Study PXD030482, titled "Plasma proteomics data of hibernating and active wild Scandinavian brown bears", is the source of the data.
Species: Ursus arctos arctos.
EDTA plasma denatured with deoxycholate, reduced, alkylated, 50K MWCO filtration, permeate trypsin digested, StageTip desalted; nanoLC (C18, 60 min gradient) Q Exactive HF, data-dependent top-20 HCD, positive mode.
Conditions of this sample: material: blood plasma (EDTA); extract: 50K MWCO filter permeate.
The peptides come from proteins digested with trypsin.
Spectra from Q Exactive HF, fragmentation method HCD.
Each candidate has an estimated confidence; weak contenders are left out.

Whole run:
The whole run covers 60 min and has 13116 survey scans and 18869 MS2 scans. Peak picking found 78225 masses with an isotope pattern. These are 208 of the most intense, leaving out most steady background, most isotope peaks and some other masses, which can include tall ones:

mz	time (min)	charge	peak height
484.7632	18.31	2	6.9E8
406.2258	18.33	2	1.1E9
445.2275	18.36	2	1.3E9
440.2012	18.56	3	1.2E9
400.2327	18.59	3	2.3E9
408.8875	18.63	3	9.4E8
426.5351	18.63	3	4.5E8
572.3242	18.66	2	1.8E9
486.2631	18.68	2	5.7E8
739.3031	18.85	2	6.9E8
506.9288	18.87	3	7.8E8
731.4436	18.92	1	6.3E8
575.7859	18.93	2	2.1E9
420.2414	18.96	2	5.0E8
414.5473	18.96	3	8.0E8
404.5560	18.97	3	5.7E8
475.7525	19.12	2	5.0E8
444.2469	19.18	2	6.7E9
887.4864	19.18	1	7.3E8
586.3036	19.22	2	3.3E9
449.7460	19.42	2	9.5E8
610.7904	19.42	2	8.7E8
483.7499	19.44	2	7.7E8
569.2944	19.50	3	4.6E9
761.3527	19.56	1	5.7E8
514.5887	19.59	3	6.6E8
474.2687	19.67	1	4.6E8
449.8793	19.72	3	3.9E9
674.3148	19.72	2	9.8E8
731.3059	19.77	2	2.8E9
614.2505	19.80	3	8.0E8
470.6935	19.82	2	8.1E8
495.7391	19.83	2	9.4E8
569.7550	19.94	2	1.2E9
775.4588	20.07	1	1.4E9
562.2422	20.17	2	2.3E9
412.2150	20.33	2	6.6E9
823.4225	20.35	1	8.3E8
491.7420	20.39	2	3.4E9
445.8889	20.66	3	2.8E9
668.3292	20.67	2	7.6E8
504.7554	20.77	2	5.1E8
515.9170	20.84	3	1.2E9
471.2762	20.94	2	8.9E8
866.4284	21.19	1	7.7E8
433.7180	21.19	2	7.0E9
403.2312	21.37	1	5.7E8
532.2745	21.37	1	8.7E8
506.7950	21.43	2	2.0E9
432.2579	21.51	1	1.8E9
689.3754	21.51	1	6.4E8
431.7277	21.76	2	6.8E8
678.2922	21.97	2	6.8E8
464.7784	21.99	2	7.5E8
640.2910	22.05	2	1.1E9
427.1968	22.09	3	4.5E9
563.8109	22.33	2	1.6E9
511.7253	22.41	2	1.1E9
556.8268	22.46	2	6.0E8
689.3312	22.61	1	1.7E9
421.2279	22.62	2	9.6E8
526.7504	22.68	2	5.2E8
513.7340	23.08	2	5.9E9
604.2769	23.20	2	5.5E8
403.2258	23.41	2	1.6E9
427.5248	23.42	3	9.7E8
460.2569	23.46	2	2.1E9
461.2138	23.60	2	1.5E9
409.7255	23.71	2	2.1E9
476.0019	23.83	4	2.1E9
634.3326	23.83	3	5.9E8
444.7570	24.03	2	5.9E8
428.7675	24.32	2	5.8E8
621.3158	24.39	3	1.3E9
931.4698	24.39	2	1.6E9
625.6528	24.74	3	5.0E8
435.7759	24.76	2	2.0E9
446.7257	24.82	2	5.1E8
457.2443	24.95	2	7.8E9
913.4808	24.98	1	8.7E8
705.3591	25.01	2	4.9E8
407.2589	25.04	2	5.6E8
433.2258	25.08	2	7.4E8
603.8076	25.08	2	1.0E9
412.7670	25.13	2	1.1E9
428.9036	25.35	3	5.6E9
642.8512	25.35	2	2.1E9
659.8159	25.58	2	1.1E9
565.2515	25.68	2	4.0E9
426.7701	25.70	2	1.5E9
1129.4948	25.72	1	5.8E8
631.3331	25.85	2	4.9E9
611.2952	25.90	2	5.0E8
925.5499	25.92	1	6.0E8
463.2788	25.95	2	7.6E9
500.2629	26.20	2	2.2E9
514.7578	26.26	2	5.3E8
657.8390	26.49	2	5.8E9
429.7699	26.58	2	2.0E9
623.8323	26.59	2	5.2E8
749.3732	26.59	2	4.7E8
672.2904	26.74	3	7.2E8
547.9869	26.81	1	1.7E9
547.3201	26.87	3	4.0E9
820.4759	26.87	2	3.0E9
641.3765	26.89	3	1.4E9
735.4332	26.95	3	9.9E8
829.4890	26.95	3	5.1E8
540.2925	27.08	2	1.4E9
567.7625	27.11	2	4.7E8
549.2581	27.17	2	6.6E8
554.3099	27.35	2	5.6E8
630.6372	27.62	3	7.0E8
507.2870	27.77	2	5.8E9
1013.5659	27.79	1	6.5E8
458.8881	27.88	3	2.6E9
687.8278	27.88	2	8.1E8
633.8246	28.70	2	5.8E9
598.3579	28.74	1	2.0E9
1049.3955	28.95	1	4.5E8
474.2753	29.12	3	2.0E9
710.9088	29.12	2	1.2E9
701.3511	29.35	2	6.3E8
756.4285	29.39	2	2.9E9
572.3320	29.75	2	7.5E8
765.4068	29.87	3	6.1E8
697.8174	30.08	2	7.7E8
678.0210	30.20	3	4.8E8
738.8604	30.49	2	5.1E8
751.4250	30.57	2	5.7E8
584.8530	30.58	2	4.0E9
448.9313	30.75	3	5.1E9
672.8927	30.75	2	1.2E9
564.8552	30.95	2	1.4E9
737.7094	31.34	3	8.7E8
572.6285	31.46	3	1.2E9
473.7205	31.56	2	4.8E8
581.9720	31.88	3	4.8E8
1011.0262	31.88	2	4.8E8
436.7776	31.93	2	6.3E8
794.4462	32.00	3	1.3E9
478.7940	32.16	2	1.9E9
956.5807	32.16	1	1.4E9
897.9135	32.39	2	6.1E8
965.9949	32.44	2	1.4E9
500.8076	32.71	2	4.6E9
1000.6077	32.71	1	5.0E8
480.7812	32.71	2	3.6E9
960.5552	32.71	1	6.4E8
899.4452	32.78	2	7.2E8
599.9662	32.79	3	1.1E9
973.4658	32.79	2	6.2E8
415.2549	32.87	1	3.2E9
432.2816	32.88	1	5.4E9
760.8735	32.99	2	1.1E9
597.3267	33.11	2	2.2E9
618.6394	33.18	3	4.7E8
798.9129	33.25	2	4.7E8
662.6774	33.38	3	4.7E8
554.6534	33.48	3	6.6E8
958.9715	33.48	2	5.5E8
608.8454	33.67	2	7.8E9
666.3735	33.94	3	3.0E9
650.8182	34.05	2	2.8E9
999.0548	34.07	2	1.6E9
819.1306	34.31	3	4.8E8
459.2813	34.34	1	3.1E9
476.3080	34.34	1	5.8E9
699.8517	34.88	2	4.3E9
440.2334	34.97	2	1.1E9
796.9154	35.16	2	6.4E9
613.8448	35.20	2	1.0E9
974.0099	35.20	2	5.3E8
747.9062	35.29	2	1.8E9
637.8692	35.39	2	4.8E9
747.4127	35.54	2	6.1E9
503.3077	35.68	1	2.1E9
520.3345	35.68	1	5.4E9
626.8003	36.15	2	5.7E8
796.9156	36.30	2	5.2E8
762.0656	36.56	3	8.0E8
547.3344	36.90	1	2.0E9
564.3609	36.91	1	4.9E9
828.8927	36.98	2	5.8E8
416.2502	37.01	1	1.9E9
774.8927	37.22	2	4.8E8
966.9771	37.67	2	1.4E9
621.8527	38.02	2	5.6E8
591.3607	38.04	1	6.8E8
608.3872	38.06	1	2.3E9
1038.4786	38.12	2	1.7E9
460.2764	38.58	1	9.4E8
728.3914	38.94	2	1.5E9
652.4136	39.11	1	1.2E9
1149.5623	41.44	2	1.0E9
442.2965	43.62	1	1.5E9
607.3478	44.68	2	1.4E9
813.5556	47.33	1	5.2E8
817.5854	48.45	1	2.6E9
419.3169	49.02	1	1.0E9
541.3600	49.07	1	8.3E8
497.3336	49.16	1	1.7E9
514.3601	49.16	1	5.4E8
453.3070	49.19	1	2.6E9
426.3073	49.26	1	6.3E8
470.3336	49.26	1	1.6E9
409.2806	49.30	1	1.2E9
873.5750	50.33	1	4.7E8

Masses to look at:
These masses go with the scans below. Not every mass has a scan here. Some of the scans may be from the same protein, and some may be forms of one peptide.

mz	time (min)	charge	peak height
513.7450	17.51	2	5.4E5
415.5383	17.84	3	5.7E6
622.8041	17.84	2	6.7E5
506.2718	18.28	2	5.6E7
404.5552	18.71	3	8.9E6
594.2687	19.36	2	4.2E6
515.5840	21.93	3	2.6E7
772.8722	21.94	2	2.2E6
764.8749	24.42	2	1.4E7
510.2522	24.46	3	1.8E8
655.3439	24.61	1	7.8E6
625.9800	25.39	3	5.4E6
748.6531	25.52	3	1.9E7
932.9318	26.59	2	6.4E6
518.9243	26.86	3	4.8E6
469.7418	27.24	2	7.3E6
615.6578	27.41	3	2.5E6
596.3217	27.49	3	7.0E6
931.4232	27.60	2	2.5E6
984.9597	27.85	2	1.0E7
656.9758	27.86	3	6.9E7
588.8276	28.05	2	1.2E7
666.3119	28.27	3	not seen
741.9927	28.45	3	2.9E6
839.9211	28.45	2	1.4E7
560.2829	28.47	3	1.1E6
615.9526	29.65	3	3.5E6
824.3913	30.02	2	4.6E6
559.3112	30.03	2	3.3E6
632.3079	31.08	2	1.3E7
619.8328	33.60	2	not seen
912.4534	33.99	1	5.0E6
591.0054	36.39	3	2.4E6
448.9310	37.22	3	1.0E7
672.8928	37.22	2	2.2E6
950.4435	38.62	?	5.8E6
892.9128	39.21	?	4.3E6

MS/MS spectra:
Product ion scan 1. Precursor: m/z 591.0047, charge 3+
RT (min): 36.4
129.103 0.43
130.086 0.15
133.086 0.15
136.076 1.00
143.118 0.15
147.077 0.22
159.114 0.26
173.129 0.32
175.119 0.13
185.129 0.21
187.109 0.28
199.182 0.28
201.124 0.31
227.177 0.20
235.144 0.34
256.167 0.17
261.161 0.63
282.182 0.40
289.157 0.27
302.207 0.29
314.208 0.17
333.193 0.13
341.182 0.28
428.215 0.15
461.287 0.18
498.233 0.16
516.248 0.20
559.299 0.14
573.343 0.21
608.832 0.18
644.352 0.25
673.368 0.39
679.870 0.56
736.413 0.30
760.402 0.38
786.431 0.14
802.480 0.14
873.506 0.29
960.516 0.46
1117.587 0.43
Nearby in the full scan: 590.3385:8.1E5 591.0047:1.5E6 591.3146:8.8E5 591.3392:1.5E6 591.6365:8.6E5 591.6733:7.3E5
Proposed sequence: VSLLAAVDEATKKLNAQ (confident)
Source protein: Apolipoprotein A-I (APOA1, A0A452S0P0, Ursus americanus)
Fragment matches:
* 147.077 = y1
* 159.114 = a2
* 187.109 = b2
* 256.167 = internal LAA
* 282.182 = b3-H2O
* 314.208 = internal SLL
* 428.215 = y4-NH3
* 559.299 = y10++
* 573.343 = y5
* 608.832 = y11++
* 644.352 = y12++
* 679.870 = y13++
* 736.413 = y14++
* 802.480 = y7
* 1117.587 = y10

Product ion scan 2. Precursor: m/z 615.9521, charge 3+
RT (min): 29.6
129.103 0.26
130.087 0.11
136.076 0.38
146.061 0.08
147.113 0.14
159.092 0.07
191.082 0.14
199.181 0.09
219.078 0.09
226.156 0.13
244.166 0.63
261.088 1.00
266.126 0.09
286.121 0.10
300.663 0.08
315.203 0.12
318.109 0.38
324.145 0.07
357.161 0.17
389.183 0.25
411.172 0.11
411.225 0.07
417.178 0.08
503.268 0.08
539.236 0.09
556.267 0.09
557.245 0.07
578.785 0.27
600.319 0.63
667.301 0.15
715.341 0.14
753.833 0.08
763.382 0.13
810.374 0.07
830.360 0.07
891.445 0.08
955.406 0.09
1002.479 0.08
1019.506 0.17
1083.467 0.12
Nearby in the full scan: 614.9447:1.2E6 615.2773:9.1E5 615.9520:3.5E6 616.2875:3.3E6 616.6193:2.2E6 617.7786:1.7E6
Proposed sequence: YN(-nh3)GVSWHQQYPGMAPK (leaning)
Source protein: a variant or close relative of Ig-like domain-containing protein (A0A452U3X5, Ursus maritimus), if the peptide is right
Fragment matches:
* 129.103 = y1-H2O
* 130.087 = y1-NH3
* 136.076 = imm(Y)
* 147.113 = y1
* 159.092 = imm(W)
* 226.156 = y2-H2O
* 244.166 = y2
* 261.088 = b2
* 266.126 = internal HQ
* 286.121 = internal PGM
* 300.663 = y6++
* 315.203 = y3
* 318.109 = b3
* 324.145 = internal WH
* 357.161 = internal PGMA
* 389.183 = a4
* 417.178 = b4
* 503.268 = y5
* 539.236 = internal SWHQ
* 557.245 = internal HQQY
* 578.785 = y10++
* 600.319 = y6
* 715.341 = y12++
* 763.382 = y7
* 891.445 = y8
* 955.406 = b8
* 1002.479 = y9-NH3
* 1019.506 = y9
* 1083.467 = b9

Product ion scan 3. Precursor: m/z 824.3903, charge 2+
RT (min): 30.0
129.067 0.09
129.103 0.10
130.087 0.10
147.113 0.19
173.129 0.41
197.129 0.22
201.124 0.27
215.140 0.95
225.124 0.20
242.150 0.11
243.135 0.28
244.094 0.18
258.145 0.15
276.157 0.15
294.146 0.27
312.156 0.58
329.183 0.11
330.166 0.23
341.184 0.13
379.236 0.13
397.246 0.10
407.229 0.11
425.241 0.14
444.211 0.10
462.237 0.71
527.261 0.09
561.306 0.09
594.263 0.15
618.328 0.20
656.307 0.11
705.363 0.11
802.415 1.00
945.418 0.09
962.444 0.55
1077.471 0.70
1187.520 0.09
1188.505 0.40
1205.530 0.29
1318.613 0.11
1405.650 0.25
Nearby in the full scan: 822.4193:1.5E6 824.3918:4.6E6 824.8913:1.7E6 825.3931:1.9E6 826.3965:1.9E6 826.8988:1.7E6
Proposed sequence: EISLQDC(cam)PSGVWEK (confident)
Source protein: CD5 molecule like (CD5L, A0A452R9W8, Ursus americanus)
Fragment matches:
* 129.103 = y1-H2O
* 130.087 = y1-NH3
* 147.113 = y1
* 173.129 = internal IS-CO
* 201.124 = internal IS
* 215.140 = a2
* 225.124 = b2-H2O
* 242.150 = internal LQ
* 243.135 = b2
* 244.094 = internal QD
* 258.145 = y2-H2O
* 276.157 = y2
* 312.156 = b3-H2O
* 329.183 = internal SLQ
* 330.166 = b3
* 341.184 = internal PSGV
* 425.241 = b4-H2O
* 444.211 = internal SLQD
* 462.237 = y3
* 527.261 = internal PSGVW
* 561.306 = y4
* 594.263 = y10-H2O++
* 618.328 = y5
* 656.307 = internal PSGVWE
* 705.363 = y6
* 802.415 = y7
* 945.418 = y8-NH3
* 962.444 = y8
* 1077.471 = y9
* 1187.520 = y10-H2O
* 1188.505 = y10-NH3
* 1205.530 = y10
* 1318.613 = y11
* 1405.650 = y12

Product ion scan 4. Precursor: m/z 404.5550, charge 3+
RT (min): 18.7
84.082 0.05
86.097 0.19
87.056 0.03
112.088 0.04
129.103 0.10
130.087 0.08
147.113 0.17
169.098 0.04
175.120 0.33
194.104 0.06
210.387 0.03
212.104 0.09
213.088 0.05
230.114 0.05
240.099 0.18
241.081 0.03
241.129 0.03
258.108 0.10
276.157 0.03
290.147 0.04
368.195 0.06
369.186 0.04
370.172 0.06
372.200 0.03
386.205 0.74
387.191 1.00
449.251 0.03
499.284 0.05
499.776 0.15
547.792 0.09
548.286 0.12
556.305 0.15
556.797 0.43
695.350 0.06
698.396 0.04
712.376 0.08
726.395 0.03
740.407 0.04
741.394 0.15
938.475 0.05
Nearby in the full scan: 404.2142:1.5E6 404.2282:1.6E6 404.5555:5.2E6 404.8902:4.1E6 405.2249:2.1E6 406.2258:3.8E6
Proposed sequence: VNTRPSGIPDR (confident)
Source protein: Ig-like domain-containing protein (A0A452U3X5, Ursus maritimus)
Fragment matches:
* 86.097 = imm(L/I)
* 87.056 = imm(N)
* 112.088 = imm(R-NH3)
* 175.120 = y1
* 194.104 = y3++
* 290.147 = y2
* 369.186 = y3-H2O
* 370.172 = y3-NH3
* 372.200 = internal NTR
* 449.251 = y8++
* 499.776 = y9++
* 547.792 = y10-H2O++
* 548.286 = y10-NH3++
* 556.797 = y10++
* 695.350 = b7-NH3
* 712.376 = b7
* 741.394 = y7

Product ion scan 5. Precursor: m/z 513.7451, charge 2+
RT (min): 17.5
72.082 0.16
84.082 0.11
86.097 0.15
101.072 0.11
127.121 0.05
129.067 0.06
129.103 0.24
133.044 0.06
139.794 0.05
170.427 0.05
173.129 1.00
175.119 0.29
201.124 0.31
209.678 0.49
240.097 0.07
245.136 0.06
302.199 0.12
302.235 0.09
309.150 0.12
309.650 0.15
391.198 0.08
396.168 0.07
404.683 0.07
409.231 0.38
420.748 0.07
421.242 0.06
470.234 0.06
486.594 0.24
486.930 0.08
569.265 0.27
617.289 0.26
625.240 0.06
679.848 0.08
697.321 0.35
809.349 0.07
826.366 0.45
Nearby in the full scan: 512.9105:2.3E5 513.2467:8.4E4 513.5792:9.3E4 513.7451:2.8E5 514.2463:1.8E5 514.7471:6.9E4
Proposed sequence: SLEQC(cam)PHR (confident)
Source protein: CD5 molecule like (CD5L, A0A452R9W8, Ursus americanus)
Fragment matches:
* 86.097 = imm(L/I)
* 101.072 = imm(Q)
* 133.044 = imm(C(cam))
* 173.129 = a2
* 175.119 = y1
* 201.124 = b2
* 404.683 = y6-H2O++
* 409.231 = y3
* 470.234 = y7++
* 569.265 = y4
* 697.321 = y5
* 809.349 = y6-NH3
* 826.366 = y6

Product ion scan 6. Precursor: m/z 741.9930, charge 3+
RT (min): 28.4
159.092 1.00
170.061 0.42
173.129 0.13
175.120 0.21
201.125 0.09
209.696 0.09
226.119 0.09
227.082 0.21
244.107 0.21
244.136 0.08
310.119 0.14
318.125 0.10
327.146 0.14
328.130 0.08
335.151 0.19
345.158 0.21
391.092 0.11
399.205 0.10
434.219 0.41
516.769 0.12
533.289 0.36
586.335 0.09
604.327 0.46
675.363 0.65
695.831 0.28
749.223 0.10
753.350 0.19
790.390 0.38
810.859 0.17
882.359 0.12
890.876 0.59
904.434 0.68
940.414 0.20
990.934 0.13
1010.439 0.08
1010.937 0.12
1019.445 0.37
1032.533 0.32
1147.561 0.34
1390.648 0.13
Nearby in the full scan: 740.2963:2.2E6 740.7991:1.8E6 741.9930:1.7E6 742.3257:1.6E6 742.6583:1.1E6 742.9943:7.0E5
Proposed sequence: WGTVC(cam)DDGWDKNDAAVVC(cam)R (confident)
Source protein: CD5 molecule like (CD5L, A0A452R9W8, Ursus americanus)
Fragment matches:
* 159.092 = imm(W)
* 173.129 = internal TV-CO
* 175.120 = y1
* 201.125 = internal TV
* 244.107 = b2
* 318.125 = y2-NH3
* 327.146 = b3-H2O
* 335.151 = y2
* 345.158 = b3
* 391.092 = internal C(cam)DD
* 434.219 = y3
* 516.769 = y9++
* 533.289 = y4
* 604.327 = y5
* 675.363 = y6
* 695.831 = y12++
* 753.350 = y13++
* 790.390 = y7
* 810.859 = y14++
* 882.359 = y15-NH3++
* 890.876 = y15++
* 904.434 = y8
* 940.414 = y16++
* 990.934 = y17++
* 1010.439 = y18-H2O++
* 1010.937 = y18-NH3++
* 1019.445 = y18++
* 1032.533 = y9
* 1147.561 = y10
* 1390.648 = y12

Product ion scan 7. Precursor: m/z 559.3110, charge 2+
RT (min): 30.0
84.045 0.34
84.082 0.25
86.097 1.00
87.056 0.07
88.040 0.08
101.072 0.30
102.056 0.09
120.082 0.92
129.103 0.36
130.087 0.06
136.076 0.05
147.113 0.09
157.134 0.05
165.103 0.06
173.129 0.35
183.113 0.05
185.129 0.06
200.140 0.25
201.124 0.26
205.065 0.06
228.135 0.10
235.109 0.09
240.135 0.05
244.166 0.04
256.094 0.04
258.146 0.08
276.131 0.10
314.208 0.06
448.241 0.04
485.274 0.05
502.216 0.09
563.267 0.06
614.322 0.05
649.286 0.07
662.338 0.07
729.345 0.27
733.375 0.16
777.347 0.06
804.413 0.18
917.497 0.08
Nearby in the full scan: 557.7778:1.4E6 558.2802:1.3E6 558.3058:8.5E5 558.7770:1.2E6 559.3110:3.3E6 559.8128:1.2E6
Proposed sequence: SLLAAVDEATK (confident)
Source protein: Apolipoprotein A-I (APOA1, A0A452S0P0, Ursus americanus)
Fragment matches:
* 84.045 = imm(E-H2O)
* 84.082 = imm(K-NH3)
* 86.097 = imm(L/I)
* 88.040 = imm(D)
* 102.056 = imm(E)
* 129.103 = y1-H2O
* 130.087 = y1-NH3
* 147.113 = y1
* 173.129 = a2
* 183.113 = b2-H2O
* 201.124 = b2
* 314.208 = b3
* 448.241 = y4
* 563.267 = y5
* 662.338 = y6
* 733.375 = y7
* 804.413 = y8
* 917.497 = y9

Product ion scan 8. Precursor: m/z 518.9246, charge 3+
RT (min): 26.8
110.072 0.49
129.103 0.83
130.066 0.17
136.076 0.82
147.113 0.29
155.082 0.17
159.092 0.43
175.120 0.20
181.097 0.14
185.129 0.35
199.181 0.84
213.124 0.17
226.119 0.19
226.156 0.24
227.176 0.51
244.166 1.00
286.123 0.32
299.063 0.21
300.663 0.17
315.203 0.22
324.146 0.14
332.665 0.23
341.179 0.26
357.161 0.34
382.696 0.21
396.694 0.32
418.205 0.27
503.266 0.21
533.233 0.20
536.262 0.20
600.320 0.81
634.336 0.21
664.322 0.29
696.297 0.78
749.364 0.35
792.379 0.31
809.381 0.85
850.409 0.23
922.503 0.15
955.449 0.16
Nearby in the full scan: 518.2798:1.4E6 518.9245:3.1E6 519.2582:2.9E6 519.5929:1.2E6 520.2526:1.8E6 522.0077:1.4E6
Proposed sequence: (+26)-VSWHQQYPGMAPK (fairly confident)
Source protein: Ig-like domain-containing protein (A0A452U3X5, Ursus maritimus)
Fragment matches:
* 110.072 = imm(H)
* 129.103 = y1-H2O
* 136.076 = imm(Y)
* 147.113 = y1
* 155.082 = internal PG
* 159.092 = imm(W)
* 185.129 = a2
* 213.124 = b2
* 226.156 = y2-H2O
* 244.166 = y2
* 286.123 = internal PGM
* 300.663 = y6++
* 315.203 = y3
* 324.146 = internal WH
* 332.665 = b5++
* 357.161 = internal PGMA
* 396.694 = b6++
* 503.266 = y5
* 536.262 = b4
* 600.320 = y6
* 664.322 = b5
* 792.379 = b6
* 955.449 = b7

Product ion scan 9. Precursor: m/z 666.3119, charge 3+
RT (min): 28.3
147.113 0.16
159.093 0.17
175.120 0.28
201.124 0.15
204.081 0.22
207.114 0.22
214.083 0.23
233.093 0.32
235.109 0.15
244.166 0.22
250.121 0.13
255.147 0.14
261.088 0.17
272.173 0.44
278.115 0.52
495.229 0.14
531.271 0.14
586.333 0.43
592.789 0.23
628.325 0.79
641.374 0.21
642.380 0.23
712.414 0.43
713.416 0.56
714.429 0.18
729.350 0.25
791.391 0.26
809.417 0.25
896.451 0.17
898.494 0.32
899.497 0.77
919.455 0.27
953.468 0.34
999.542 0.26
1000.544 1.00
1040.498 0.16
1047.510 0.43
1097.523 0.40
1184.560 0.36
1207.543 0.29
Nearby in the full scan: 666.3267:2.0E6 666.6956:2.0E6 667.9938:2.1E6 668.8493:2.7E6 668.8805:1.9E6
Proposed sequence: unassigned

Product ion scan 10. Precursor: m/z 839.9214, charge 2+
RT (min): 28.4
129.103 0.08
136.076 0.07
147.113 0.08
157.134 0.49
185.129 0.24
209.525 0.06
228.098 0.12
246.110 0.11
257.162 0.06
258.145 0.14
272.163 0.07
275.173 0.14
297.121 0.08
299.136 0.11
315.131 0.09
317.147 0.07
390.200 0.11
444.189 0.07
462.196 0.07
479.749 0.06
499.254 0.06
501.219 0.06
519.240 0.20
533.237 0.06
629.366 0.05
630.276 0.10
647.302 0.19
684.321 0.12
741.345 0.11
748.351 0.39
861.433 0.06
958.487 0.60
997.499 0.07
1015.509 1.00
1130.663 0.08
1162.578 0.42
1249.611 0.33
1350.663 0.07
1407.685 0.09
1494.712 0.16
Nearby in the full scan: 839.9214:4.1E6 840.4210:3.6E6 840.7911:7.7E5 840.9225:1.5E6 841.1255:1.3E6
Proposed sequence: AISGTSFGPLTQEDQK (confident)
Source protein: CD5 molecule like (CD5L, A0A452R9W8, Ursus americanus)
Fragment matches:
* 129.103 = y1-H2O
* 147.113 = y1
* 157.134 = a2
* 185.129 = b2
* 228.098 = internal SGT-H2O
* 246.110 = internal SGT
* 257.162 = y2-H2O
* 258.145 = y2-NH3
* 272.163 = b3
* 275.173 = y2
* 390.200 = y3
* 479.749 = y8++
* 499.254 = b6-H2O
* 519.240 = y4
* 630.276 = y5-NH3
* 647.302 = y5
* 684.321 = internal PLTQED
* 748.351 = y6
* 861.433 = y7
* 958.487 = y8
* 997.499 = y9-H2O
* 1015.509 = y9
* 1162.578 = y10
* 1249.611 = y11
* 1350.663 = y12
* 1407.685 = y13
* 1494.712 = y14

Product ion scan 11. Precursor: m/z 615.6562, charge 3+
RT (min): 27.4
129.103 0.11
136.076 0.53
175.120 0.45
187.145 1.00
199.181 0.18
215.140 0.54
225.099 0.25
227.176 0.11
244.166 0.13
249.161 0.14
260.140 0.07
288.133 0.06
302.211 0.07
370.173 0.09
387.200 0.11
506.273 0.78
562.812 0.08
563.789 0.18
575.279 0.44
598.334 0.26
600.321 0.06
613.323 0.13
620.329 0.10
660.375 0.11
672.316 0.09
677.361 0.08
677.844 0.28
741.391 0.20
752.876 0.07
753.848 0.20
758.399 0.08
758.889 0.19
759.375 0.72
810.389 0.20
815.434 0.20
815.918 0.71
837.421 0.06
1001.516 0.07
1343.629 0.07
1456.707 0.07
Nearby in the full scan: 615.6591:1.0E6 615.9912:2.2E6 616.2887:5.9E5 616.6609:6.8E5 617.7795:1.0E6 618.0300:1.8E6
Proposed sequence: TLIYDVNT(fo)RPSGIPDR (doubtful)
Source protein: Ig-like domain-containing protein (A0A452U3X5, Ursus maritimus), if the peptide is right
Fragment matches:
* 136.076 = imm(Y)
* 175.120 = y1
* 187.145 = a2
* 199.181 = internal LI-CO
* 215.140 = b2
* 227.176 = internal LI
* 370.173 = y3-NH3
* 387.200 = y3
* 620.329 = y11++
* 677.844 = y12++
* 741.391 = y7
* 759.375 = y13++
* 815.918 = y14++

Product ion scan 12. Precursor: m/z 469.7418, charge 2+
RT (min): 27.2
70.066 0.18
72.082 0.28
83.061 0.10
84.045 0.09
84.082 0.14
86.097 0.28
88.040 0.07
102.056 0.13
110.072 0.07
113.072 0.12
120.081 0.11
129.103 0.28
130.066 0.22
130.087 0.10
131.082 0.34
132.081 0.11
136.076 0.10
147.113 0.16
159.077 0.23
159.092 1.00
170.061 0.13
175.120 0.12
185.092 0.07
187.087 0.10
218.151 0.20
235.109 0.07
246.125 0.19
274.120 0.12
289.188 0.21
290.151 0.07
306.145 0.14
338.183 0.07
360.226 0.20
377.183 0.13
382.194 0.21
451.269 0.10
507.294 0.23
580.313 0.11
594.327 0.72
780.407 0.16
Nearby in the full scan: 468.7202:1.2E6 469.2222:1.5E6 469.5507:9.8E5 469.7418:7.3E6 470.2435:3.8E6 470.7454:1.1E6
Proposed sequence: ASWSFAAAK (confident)
Source protein: CD5 molecule like (CD5L, A0A452R9W8, Ursus americanus)
Fragment matches:
* 84.082 = imm(K-NH3)
* 120.081 = imm(F)
* 129.103 = y1-H2O
* 130.087 = y1-NH3
* 131.082 = a2
* 147.113 = y1
* 159.077 = b2
* 159.092 = imm(W)
* 218.151 = y2
* 235.109 = internal SF
* 246.125 = internal SW-CO
* 274.120 = internal SW
* 289.188 = y3
* 290.151 = internal FAA
* 306.145 = internal SFA
* 360.226 = y4
* 377.183 = internal SFAA
* 382.194 = y7-NH3++
* 507.294 = y5
* 594.327 = y6
* 780.407 = y7

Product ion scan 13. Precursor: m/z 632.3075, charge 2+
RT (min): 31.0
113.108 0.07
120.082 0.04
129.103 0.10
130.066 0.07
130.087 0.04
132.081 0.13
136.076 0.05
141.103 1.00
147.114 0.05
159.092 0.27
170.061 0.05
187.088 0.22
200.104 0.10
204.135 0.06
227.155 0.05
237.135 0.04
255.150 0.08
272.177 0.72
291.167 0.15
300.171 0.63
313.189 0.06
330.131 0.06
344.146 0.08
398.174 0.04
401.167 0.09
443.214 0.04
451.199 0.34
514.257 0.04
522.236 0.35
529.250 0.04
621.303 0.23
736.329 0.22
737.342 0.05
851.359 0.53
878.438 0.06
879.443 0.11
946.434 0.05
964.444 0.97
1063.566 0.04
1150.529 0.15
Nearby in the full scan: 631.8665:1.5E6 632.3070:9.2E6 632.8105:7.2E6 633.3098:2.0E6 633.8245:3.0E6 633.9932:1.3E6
Proposed sequence: IWLDDVAC(cam)SGK (confident)
Source protein: CD5 molecule like (CD5L, A0A452R9W8, Ursus americanus)
Fragment matches:
* 129.103 = y1-H2O
* 130.087 = y1-NH3
* 147.114 = y1
* 159.092 = imm(W)
* 204.135 = y2
* 272.177 = a2
* 291.167 = y3
* 300.171 = b2
* 330.131 = internal DDV
* 344.146 = internal LDD
* 401.167 = internal DDVA
* 443.214 = internal LDDV
* 451.199 = y4
* 522.236 = y5
* 621.303 = y6
* 736.329 = y7
* 851.359 = y8
* 946.434 = y9-H2O
* 964.444 = y9
* 1150.529 = y10

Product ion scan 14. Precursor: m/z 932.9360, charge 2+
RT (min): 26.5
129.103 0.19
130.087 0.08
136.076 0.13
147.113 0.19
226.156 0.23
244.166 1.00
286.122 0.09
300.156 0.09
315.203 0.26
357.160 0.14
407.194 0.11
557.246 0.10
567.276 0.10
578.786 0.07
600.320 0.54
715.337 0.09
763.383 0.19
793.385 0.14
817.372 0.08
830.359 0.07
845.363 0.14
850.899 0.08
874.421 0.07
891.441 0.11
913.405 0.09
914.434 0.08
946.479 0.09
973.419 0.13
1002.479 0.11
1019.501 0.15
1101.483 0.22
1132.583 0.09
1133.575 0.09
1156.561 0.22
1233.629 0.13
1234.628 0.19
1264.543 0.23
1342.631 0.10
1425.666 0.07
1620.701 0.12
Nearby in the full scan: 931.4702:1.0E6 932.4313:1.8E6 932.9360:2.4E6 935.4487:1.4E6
Proposed sequence: YN(deam)GVSWHQQYPGMAPK at M+1 (fairly confident)
Source protein: a variant or close relative of Ig-like domain-containing protein (A0A452U3X5, Ursus maritimus)
Fragment matches:
* 129.103 = y1-H2O
* 130.087 = y1-NH3
* 136.076 = imm(Y)
* 147.113 = y1
* 226.156 = y2-H2O
* 244.166 = y2
* 286.122 = internal PGM
* 315.203 = y3
* 357.160 = internal PGMA
* 557.246 = internal HQQY
* 578.786 = y10++
* 600.320 = y6
* 715.337 = y12++
* 763.383 = y7
* 793.385 = y14++
* 845.363 = b7
* 850.899 = y15++
* 874.421 = y8-NH3
* 891.441 = y8
* 973.419 = b8
* 1002.479 = y9-NH3
* 1019.501 = y9
* 1101.483 = b9
* 1156.561 = y10
* 1264.543 = b10
* 1342.631 = y11
* 1620.701 = b14

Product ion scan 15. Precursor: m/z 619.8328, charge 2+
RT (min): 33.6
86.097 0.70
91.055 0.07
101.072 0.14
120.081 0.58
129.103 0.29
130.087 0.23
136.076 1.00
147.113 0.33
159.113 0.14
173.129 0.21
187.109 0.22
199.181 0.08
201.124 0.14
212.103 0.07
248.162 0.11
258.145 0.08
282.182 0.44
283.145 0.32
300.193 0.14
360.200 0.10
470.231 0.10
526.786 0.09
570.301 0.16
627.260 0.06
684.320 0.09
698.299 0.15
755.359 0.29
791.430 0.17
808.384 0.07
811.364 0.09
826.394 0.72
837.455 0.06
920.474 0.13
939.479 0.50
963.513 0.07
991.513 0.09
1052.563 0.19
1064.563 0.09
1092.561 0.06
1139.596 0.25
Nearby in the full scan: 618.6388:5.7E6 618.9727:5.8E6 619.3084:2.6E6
Proposed sequence: VSLLAAVDEATK and a sodium ion in place of a proton (+21.982 Da), position not fixed by the fragments (fairly confident)
Source protein: Apolipoprotein A-I (APOA1, A0A452S0P0, Ursus americanus)
Fragment matches:
* 86.097 = imm(L/I)
* 129.103 = y1-H2O
* 130.087 = y1-NH3
* 147.113 = y1
* 159.113 = a2
* 173.129 = internal SL-CO
* 187.109 = b2
* 201.124 = internal SL
* 248.162 = y2
* 282.182 = b3-H2O
* 300.193 = b3
* 526.786 = y10++
* 570.301 = y11++
* 684.320 = y6
* 755.359 = y7
* 791.430 = b8
* 808.384 = y8-H2O
* 826.394 = y8
* 920.474 = b9
* 939.479 = y9
* 963.513 = a10
* 991.513 = b10
* 1052.563 = y10
* 1064.563 = a11
* 1092.561 = b11
* 1139.596 = y11

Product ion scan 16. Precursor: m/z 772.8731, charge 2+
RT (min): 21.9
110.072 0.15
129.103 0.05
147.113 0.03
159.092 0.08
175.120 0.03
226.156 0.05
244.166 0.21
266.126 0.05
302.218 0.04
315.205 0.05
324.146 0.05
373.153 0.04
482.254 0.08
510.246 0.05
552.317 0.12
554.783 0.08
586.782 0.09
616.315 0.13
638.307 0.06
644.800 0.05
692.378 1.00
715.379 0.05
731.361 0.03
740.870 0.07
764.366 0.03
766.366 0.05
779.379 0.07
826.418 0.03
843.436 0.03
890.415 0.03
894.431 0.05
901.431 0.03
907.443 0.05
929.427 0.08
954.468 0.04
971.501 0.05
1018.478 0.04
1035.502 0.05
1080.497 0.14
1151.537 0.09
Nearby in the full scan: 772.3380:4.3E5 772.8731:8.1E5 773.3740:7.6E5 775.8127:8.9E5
Compared with scan 8, the neutral mass is about 10.02 Da lighter. The peaks in common include scan 8's y1, y2 and y3.
Proposed sequence: VSWHQQYPGM(ox)APK (fairly confident)
Source protein: Ig-like domain-containing protein (A0A452U3X5, Ursus maritimus)
Fragment matches:
* 110.072 = imm(H)
* 129.103 = y1-H2O
* 147.113 = y1
* 159.092 = imm(W)
* 226.156 = y2-H2O
* 244.166 = y2
* 315.205 = y3
* 373.153 = internal PGM(ox)A
* 482.254 = a4
* 510.246 = b4
* 552.317 = y6-CH4SO
* 554.783 = y10-CH4SO++
* 586.782 = y10++
* 616.315 = y6
* 638.307 = b5
* 715.379 = y7-CH4SO
* 740.870 = precursor-CH4SO++
* 764.366 = precursor-NH3++
* 766.366 = b6
* 779.379 = y7
* 843.436 = y8-CH4SO
* 890.415 = y8-NH3
* 901.431 = a7
* 907.443 = y8
* 929.427 = b7
* 971.501 = y9-CH4SO
* 1018.478 = y9-NH3
* 1035.502 = y9

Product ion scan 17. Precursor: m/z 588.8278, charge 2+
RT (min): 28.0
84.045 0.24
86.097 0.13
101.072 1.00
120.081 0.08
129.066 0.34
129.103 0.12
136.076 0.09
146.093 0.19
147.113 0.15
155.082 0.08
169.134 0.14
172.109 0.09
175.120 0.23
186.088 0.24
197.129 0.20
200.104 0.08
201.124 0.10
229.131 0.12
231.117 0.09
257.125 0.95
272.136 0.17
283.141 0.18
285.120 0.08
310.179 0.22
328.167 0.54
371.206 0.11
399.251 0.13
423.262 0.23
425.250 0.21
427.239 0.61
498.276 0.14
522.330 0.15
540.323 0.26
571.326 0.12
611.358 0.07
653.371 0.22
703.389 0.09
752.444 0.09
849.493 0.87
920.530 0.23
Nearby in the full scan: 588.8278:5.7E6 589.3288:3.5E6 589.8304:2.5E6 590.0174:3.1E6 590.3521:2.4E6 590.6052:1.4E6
Proposed sequence: AGQAPVMVIYK (confident)
Source protein: Ig-like domain-containing protein (A0A452RK16, Ursus americanus)
Fragment matches:
* 84.045 = imm(Q-NH3)
* 86.097 = imm(L/I)
* 101.072 = a2
* 129.066 = b2
* 129.103 = y1-H2O
* 136.076 = imm(Y)
* 147.113 = y1
* 169.134 = internal PV-CO
* 172.109 = internal QA-CO
* 186.088 = internal GQ
* 197.129 = internal PV
* 200.104 = internal QA
* 229.131 = a3
* 231.117 = internal VM
* 257.125 = b3
* 310.179 = y2
* 328.167 = internal PVM
* 423.262 = y3
* 425.250 = y7++
* 427.239 = internal PVMV
* 522.330 = y4
* 540.323 = internal PVMVI
* 653.371 = y5
* 703.389 = internal PVMVIY
* 752.444 = y6
* 849.493 = y7
* 920.530 = y8

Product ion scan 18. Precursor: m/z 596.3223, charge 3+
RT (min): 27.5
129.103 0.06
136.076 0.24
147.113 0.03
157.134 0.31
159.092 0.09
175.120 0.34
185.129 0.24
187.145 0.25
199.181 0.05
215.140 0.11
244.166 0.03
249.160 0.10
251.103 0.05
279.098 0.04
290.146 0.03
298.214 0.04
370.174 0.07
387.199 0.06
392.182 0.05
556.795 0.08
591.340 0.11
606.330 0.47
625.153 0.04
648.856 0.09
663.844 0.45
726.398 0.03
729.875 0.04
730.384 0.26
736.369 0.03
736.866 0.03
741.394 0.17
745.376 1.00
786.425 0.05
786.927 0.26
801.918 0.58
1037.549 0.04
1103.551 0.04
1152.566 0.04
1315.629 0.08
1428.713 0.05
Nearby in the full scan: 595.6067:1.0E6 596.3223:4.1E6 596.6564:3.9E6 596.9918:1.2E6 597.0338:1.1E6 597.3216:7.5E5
Compared with scan 4, this peptide measures about 575.30 Da heavier. Shared peaks include that scan's y1, y2, y7 and y10++.
Proposed sequence: ALIYDVNTRPSGIPDR (confident)
Source protein: a variant or close relative of Ig-like domain-containing protein (A0A452U3X5, Ursus maritimus)
Fragment matches:
* 136.076 = imm(Y)
* 157.134 = a2
* 175.120 = y1
* 185.129 = b2
* 251.103 = internal YD-CO
* 279.098 = internal YD
* 290.146 = y2
* 298.214 = b3
* 370.174 = y3-NH3
* 387.199 = y3
* 392.182 = internal IYD
* 556.795 = y10++
* 606.330 = y11++
* 663.844 = y12++
* 736.369 = y13-H2O++
* 736.866 = y13-NH3++
* 741.394 = y7
* 745.376 = y13++
* 801.918 = y14++

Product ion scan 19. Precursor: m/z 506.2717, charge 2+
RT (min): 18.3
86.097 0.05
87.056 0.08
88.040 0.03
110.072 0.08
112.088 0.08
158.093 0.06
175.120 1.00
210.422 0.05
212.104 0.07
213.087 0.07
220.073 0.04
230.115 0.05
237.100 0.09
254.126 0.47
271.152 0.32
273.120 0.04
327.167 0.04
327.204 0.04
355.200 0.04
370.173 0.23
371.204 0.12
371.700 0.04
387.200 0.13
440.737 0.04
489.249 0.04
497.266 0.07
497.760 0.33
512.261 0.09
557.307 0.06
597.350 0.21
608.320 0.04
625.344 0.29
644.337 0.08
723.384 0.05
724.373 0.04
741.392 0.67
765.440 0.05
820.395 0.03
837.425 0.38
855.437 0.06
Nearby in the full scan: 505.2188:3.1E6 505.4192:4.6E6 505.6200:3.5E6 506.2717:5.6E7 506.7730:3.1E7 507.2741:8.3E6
Proposed sequence: NRPSGIPDR (confident)
Source protein: Ig-like domain-containing protein (A0A452RK16, Ursus americanus)
Fragment matches:
* 86.097 = imm(L/I)
* 87.056 = a1
* 88.040 = imm(D)
* 112.088 = imm(R-NH3)
* 158.093 = y1-NH3
* 175.120 = y1
* 213.087 = internal PD
* 254.126 = b2-NH3
* 271.152 = b2
* 273.120 = y2-NH3
* 355.200 = internal PSGI
* 370.173 = y3-NH3
* 387.200 = y3
* 440.737 = y8-NH3++
* 497.266 = precursor-H2O++
* 497.760 = precursor-NH3++
* 512.261 = b5
* 557.307 = y5
* 597.350 = a6
* 608.320 = b6-NH3
* 625.344 = b6
* 644.337 = y6
* 723.384 = y7-H2O
* 741.392 = y7
* 820.395 = b8-NH3
* 837.425 = b8

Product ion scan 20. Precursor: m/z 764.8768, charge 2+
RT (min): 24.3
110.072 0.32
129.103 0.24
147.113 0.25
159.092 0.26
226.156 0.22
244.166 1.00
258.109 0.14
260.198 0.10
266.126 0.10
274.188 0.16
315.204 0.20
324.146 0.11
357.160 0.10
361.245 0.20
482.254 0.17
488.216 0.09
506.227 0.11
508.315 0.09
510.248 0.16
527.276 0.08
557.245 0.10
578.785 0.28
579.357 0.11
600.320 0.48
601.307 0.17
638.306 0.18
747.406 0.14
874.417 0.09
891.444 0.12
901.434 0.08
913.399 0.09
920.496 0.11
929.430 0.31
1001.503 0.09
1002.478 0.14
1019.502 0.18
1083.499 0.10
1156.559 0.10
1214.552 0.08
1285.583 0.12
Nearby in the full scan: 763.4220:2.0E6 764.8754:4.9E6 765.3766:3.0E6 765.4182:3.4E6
Compared with scan 16, the neutral mass is about 15.99 Da lighter. Recurring here: that scan's b4, b5, b7, y1, y2 and y3. Shifted by that mass, divided by the ion's charge: scan 16's y6 to 600.320, y8 to 891.444, y9 to 1019.502, y10++ to 578.785.
Proposed sequence: VSWHQQYPGMAPK (confident)
Source protein: Ig-like domain-containing protein (A0A452U3X5, Ursus maritimus)
Fragment matches:
* 110.072 = imm(H)
* 129.103 = y1-H2O
* 147.113 = y1
* 159.092 = imm(W)
* 226.156 = y2-H2O
* 244.166 = y2
* 266.126 = internal HQ
* 315.204 = y3
* 324.146 = internal WH
* 357.160 = internal PGMA
* 482.254 = a4
* 510.248 = b4
* 557.245 = internal HQQY
* 578.785 = y10++
* 600.320 = y6
* 638.306 = b5
* 874.417 = y8-NH3
* 891.444 = y8
* 901.434 = a7
* 929.430 = b7
* 1002.478 = y9-NH3
* 1019.502 = y9
* 1083.499 = b9
* 1156.559 = y10
* 1214.552 = b10
* 1285.583 = b11

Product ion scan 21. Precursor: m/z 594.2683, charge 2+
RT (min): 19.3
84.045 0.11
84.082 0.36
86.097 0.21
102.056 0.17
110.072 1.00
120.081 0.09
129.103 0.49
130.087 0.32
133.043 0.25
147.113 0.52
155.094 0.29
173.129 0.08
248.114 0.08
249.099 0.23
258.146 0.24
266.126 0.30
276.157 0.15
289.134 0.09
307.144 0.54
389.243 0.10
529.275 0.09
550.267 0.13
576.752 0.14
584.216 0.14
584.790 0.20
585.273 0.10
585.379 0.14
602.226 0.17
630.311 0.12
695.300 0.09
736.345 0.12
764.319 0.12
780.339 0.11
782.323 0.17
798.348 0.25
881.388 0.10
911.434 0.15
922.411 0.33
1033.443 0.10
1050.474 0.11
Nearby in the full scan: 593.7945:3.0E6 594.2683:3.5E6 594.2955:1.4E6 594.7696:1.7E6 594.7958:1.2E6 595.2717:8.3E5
Proposed sequence: HQGEWGSVC(cam)K (confident)
Source protein: CD5 molecule like (CD5L, A0A452R9W8, Ursus americanus)
Fragment matches:
* 84.045 = imm(E-H2O)
* 84.082 = imm(K-NH3)
* 102.056 = imm(E)
* 110.072 = imm(H)
* 129.103 = y1-H2O
* 130.087 = y1-NH3
* 133.043 = imm(C(cam))
* 147.113 = y1
* 248.114 = b2-H2O
* 249.099 = b2-NH3
* 266.126 = b2
* 289.134 = y2-H2O
* 307.144 = y2
* 550.267 = y5
* 695.300 = b6
* 736.345 = y6
* 764.319 = b7-H2O
* 782.323 = b7
* 881.388 = b8
* 922.411 = y8
* 1033.443 = y9-NH3
* 1050.474 = y9

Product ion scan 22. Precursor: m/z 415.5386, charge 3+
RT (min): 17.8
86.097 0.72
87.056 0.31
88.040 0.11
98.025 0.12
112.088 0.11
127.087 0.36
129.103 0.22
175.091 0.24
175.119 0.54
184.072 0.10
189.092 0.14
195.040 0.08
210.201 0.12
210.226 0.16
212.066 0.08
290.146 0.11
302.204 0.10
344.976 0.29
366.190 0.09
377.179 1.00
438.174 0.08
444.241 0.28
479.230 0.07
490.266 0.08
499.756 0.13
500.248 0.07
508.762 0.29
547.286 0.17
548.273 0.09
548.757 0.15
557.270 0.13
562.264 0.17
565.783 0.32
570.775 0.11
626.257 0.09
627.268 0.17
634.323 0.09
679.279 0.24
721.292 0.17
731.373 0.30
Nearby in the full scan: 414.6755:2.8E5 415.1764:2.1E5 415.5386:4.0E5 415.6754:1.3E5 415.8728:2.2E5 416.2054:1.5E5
Proposed sequence: NNERPSGISDR (confident)
Source protein: a variant or close relative of Ig-like domain-containing protein (A0A452RK16, Ursus americanus)
Fragment matches:
* 86.097 = imm(L/I)
* 87.056 = a1
* 88.040 = imm(D)
* 112.088 = imm(R-NH3)
* 175.119 = y1
* 189.092 = y3++
* 212.066 = b2-NH3
* 290.146 = y2
* 366.190 = y7++
* 377.179 = y3
* 444.241 = y8++
* 490.266 = y4
* 499.756 = y9-H2O++
* 500.248 = y9-NH3++
* 508.762 = y9++
* 547.286 = y5
* 557.270 = y10-NH3++
* 565.783 = y10++
* 634.323 = y6
* 731.373 = y7

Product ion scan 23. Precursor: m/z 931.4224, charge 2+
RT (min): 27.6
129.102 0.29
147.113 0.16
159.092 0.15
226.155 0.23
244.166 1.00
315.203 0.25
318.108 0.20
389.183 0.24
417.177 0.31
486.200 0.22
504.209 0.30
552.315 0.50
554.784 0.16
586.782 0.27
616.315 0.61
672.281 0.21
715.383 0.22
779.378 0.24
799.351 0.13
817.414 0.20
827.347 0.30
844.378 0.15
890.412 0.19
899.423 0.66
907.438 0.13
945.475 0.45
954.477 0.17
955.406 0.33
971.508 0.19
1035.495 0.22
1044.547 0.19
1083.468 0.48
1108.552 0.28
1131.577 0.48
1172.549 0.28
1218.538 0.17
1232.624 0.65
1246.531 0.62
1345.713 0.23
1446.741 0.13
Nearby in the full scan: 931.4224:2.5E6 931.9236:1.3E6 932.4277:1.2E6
Compared with scan 16, this peptide measures about 317.10 Da heavier. Recurring here: that scan's y1, y2, y3, y6, y7, y8, y9 and y10++. Moved by the same mass: that scan's b4 to 827.347 (b7 here), b5 to 955.406 (b8 here), b6 to 1083.468 (b9 here), b7 to 1246.531 (b10 here).
Proposed sequence: YN(-nh3)GVSWHQQYP(ox)GMAPK (tentative); YN(-nh3)GVSWHQQYPGM(ox)APK (doubtful)
These differ only in where the modification sits.
Source protein: a variant or close relative of Ig-like domain-containing protein (A0A452U3X5, Ursus maritimus), if the peptide is right
Fragment matches (best match):
* 129.102 = y1-H2O
* 147.113 = y1
* 159.092 = imm(W)
* 226.155 = y2-H2O
* 244.166 = y2
* 315.203 = y3
* 318.108 = b3
* 389.183 = a4
* 417.177 = b4
* 486.200 = b5-H2O
* 504.209 = b5
* 586.782 = y10++
* 616.315 = y6
* 672.281 = b6-H2O
* 779.378 = y7
* 799.351 = a7
* 827.347 = b7
* 890.412 = y8-NH3
* 907.438 = y8
* 955.406 = b8
* 1035.495 = y9
* 1083.468 = b9
* 1172.549 = y10
* 1218.538 = a10
* 1246.531 = b10

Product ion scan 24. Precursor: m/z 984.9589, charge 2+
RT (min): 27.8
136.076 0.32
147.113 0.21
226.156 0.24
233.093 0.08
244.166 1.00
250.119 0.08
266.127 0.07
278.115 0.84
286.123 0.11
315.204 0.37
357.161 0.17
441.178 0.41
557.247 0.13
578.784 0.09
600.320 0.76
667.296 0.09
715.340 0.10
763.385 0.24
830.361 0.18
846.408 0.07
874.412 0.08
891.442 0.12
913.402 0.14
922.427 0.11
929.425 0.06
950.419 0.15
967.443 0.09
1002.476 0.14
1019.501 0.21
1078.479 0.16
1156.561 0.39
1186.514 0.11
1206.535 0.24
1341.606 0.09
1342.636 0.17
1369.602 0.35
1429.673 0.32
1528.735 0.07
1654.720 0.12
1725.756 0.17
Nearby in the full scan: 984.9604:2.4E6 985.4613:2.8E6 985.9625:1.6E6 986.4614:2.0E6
Against scan 20, the neutral mass is about 440.16 Da heavier. The peaks in common include that scan's y1, y2, y3, y6, y8, y9, y10 and y10++. Moved by the same mass: scan 20's b4 to 950.419 (b7 here), b5 to 1078.479 (b8 here), b7 to 1369.602 (b10 here), b10 to 1654.720 (b13 here), b11 to 1725.756 (b14 here).
Proposed sequence: YNYVSWHQQYPGMAPK (confident)
Source protein: Ig-like domain-containing protein (A0A452U3X5, Ursus maritimus)
Fragment matches:
* 136.076 = imm(Y)
* 147.113 = y1
* 226.156 = y2-H2O
* 244.166 = y2
* 250.119 = a2
* 266.127 = internal HQ
* 278.115 = b2
* 286.123 = internal PGM
* 315.204 = y3
* 357.161 = internal PGMA
* 441.178 = b3
* 557.247 = internal HQQY
* 578.784 = y10++
* 600.320 = y6
* 715.340 = y12++
* 763.385 = y7
* 846.408 = y14++
* 874.412 = y8-NH3
* 891.442 = y8
* 922.427 = a7
* 950.419 = b7
* 1002.476 = y9-NH3
* 1019.501 = y9
* 1078.479 = b8
* 1156.561 = y10
* 1206.535 = b9
* 1341.606 = a10
* 1342.636 = y11
* 1369.602 = b10
* 1429.673 = y12
* 1528.735 = y13
* 1654.720 = b13
* 1725.756 = b14

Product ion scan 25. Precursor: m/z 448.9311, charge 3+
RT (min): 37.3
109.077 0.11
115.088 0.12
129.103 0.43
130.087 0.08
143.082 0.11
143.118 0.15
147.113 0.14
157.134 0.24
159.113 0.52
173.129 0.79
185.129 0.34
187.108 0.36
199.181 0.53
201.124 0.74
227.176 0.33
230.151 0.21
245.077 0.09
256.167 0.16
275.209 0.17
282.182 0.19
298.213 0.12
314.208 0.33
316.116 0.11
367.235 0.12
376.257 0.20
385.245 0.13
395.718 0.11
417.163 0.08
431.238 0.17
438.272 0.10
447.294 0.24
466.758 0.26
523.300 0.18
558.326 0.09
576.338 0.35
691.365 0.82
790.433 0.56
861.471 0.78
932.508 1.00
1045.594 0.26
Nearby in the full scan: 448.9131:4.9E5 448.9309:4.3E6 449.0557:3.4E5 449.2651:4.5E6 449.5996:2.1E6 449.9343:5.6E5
Compared with scan 1, the neutral mass is about 426.22 Da lighter. Recurring here: scan 1's b2. Moved by the same mass, divided by the ion's charge: that scan's y7 to 376.257 (y3 here), y10 to 691.365 (y6 here), y11++ to 395.718 (y7++ here), y12++ to 431.238 (y8++ here), y13++ to 466.758 (y9++ here).
Proposed sequence: VSLLAAVDEATKK (confident)
Source protein: Apolipoprotein A-I (APOA1, A0A452S0P0, Ursus americanus)
Fragment matches:
* 115.088 = internal AA-CO
* 129.103 = y1-H2O
* 130.087 = y1-NH3
* 143.082 = internal AA
* 147.113 = y1
* 157.134 = internal LA-CO
* 159.113 = a2
* 173.129 = internal SL-CO
* 185.129 = internal LA
* 187.108 = b2
* 199.181 = internal LL-CO
* 201.124 = internal SL
* 227.176 = internal LL
* 230.151 = internal TK
* 245.077 = internal DE
* 256.167 = internal LAA
* 275.209 = y2
* 282.182 = b3-H2O
* 298.213 = internal LLA
* 314.208 = internal SLL
* 316.116 = internal DEA
* 376.257 = y3
* 385.245 = internal SLLA
* 395.718 = y7++
* 417.163 = internal DEAT
* 431.238 = y8++
* 447.294 = y4
* 466.758 = y9++
* 523.300 = y10++
* 558.326 = y5-H2O
* 576.338 = y5
* 691.365 = y6
* 790.433 = y7
* 861.471 = y8
* 932.508 = y9
* 1045.594 = y10

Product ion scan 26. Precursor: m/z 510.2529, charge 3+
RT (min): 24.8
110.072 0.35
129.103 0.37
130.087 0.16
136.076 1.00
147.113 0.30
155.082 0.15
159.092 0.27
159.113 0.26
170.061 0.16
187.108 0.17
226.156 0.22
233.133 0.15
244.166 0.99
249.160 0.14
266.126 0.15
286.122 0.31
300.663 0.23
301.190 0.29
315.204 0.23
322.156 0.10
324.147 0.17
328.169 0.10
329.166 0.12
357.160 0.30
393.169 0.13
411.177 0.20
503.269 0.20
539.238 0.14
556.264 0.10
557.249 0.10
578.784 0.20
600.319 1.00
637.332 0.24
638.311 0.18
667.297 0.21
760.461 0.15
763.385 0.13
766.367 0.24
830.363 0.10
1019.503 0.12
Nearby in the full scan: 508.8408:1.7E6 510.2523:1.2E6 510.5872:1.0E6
The same neutral mass as scan 20, at another charge and at about the same time. Recurring here: that scan's b5, y1, y2, y3, y6, y9 and y10++.
Proposed sequence: VSWHQQYPGMAPK (confident)
Source protein: Ig-like domain-containing protein (A0A452U3X5, Ursus maritimus)
Fragment matches:
* 110.072 = imm(H)
* 129.103 = y1-H2O
* 130.087 = y1-NH3
* 136.076 = imm(Y)
* 147.113 = y1
* 155.082 = internal PG
* 159.092 = imm(W)
* 159.113 = a2
* 187.108 = b2
* 226.156 = y2-H2O
* 244.166 = y2
* 266.126 = internal HQ
* 286.122 = internal PGM
* 300.663 = y6++
* 315.204 = y3
* 324.147 = internal WH
* 357.160 = internal PGMA
* 393.169 = internal SWH-H2O
* 411.177 = internal SWH
* 503.269 = y5
* 539.238 = internal SWHQ
* 557.249 = internal HQQY
* 578.784 = y10++
* 600.319 = y6
* 638.311 = b5
* 763.385 = y7
* 766.367 = b6
* 1019.503 = y9

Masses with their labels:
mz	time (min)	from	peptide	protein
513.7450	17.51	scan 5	SLEQC(cam)PHR	CD5L
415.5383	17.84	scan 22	NNERPSGISDR	a variant or close relative of Ig-like domain-containing protein (A0A452RK16)
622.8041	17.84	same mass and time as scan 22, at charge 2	NNERPSGISDR	a variant or close relative of Ig-like domain-containing protein (A0A452RK16)
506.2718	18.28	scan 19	NRPSGIPDR	Ig-like domain-containing protein (A0A452RK16)
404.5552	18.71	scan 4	VNTRPSGIPDR	Ig-like domain-containing protein (A0A452U3X5)
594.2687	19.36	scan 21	HQGEWGSVC(cam)K	CD5L
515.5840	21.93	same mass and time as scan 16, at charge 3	VSWHQQYPGM(ox)APK	Ig-like domain-containing protein (A0A452U3X5)
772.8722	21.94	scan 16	VSWHQQYPGM(ox)APK	Ig-like domain-containing protein (A0A452U3X5)
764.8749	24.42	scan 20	VSWHQQYPGMAPK	Ig-like domain-containing protein (A0A452U3X5)
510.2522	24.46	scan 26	VSWHQQYPGMAPK	Ig-like domain-containing protein (A0A452U3X5)
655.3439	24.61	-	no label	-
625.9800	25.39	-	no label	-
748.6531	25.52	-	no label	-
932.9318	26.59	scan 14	YN(deam)GVSWHQQYPGMAPK at M+1	a variant or close relative of Ig-like domain-containing protein (A0A452U3X5)
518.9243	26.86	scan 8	(+26)-VSWHQQYPGMAPK	Ig-like domain-containing protein (A0A452U3X5)
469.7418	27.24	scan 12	ASWSFAAAK	CD5L
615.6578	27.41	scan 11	TLIYDVNT(fo)RPSGIPDR (only a guess)	Ig-like domain-containing protein (A0A452U3X5), if the peptide is right
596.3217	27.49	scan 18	ALIYDVNTRPSGIPDR	a variant or close relative of Ig-like domain-containing protein (A0A452U3X5)
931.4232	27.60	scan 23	YN(-nh3)GVSWHQQYP(ox)GMAPK (uncertain)	a variant or close relative of Ig-like domain-containing protein (A0A452U3X5), if the peptide is right
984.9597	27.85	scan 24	YNYVSWHQQYPGMAPK	Ig-like domain-containing protein (A0A452U3X5)
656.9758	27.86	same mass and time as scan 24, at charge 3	YNYVSWHQQYPGMAPK	Ig-like domain-containing protein (A0A452U3X5)
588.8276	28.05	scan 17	AGQAPVMVIYK	Ig-like domain-containing protein (A0A452RK16)
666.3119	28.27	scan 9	no label	-
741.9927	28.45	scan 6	WGTVC(cam)DDGWDKNDAAVVC(cam)R	CD5L
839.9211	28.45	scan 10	AISGTSFGPLTQEDQK	CD5L
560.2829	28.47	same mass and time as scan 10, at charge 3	AISGTSFGPLTQEDQK	CD5L
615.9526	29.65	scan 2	YN(-nh3)GVSWHQQYPGMAPK (uncertain)	a variant or close relative of Ig-like domain-containing protein (A0A452U3X5), if the peptide is right
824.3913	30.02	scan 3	EISLQDC(cam)PSGVWEK	CD5L
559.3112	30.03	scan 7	SLLAAVDEATK	APOA1
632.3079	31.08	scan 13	IWLDDVAC(cam)SGK	CD5L
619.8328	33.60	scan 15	VSLLAAVDEATK, carrying a sodium ion in place of a proton (+21.982 Da) at an undetermined site	APOA1
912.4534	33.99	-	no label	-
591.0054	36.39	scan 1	VSLLAAVDEATKKLNAQ	APOA1
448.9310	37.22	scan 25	VSLLAAVDEATKK	APOA1
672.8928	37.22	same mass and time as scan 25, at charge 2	VSLLAAVDEATKK	APOA1
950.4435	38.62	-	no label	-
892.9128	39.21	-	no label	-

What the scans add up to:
- Scans 1, 7, 15 and 25: 4 peptides of Apolipoprotein A-I (APOA1, A0A452S0P0, Ursus americanus). These scans cover residues 250-266 of its 266 residues.
- Scans 3, 5, 6, 10, 12, 13 and 21: 7 peptides of CD5 molecule like (CD5L, A0A452R9W8, Ursus americanus). These scans cover residues 44-62, 72-87, 154-172, 211-224, 307-317 and 320-327 of its 381 residues.
- Scans 4, 8, 14, 16, 18, 20, 24 and 26: 5 peptides of Ig-like domain-containing protein (A0A452U3X5, Ursus maritimus) or of its close relatives. Scans 2, 11 and 23 may belong here too.
- Scans 17, 19 and 22: 3 peptides of Ig-like domain-containing protein (A0A452RK16, Ursus americanus) or of its close relatives.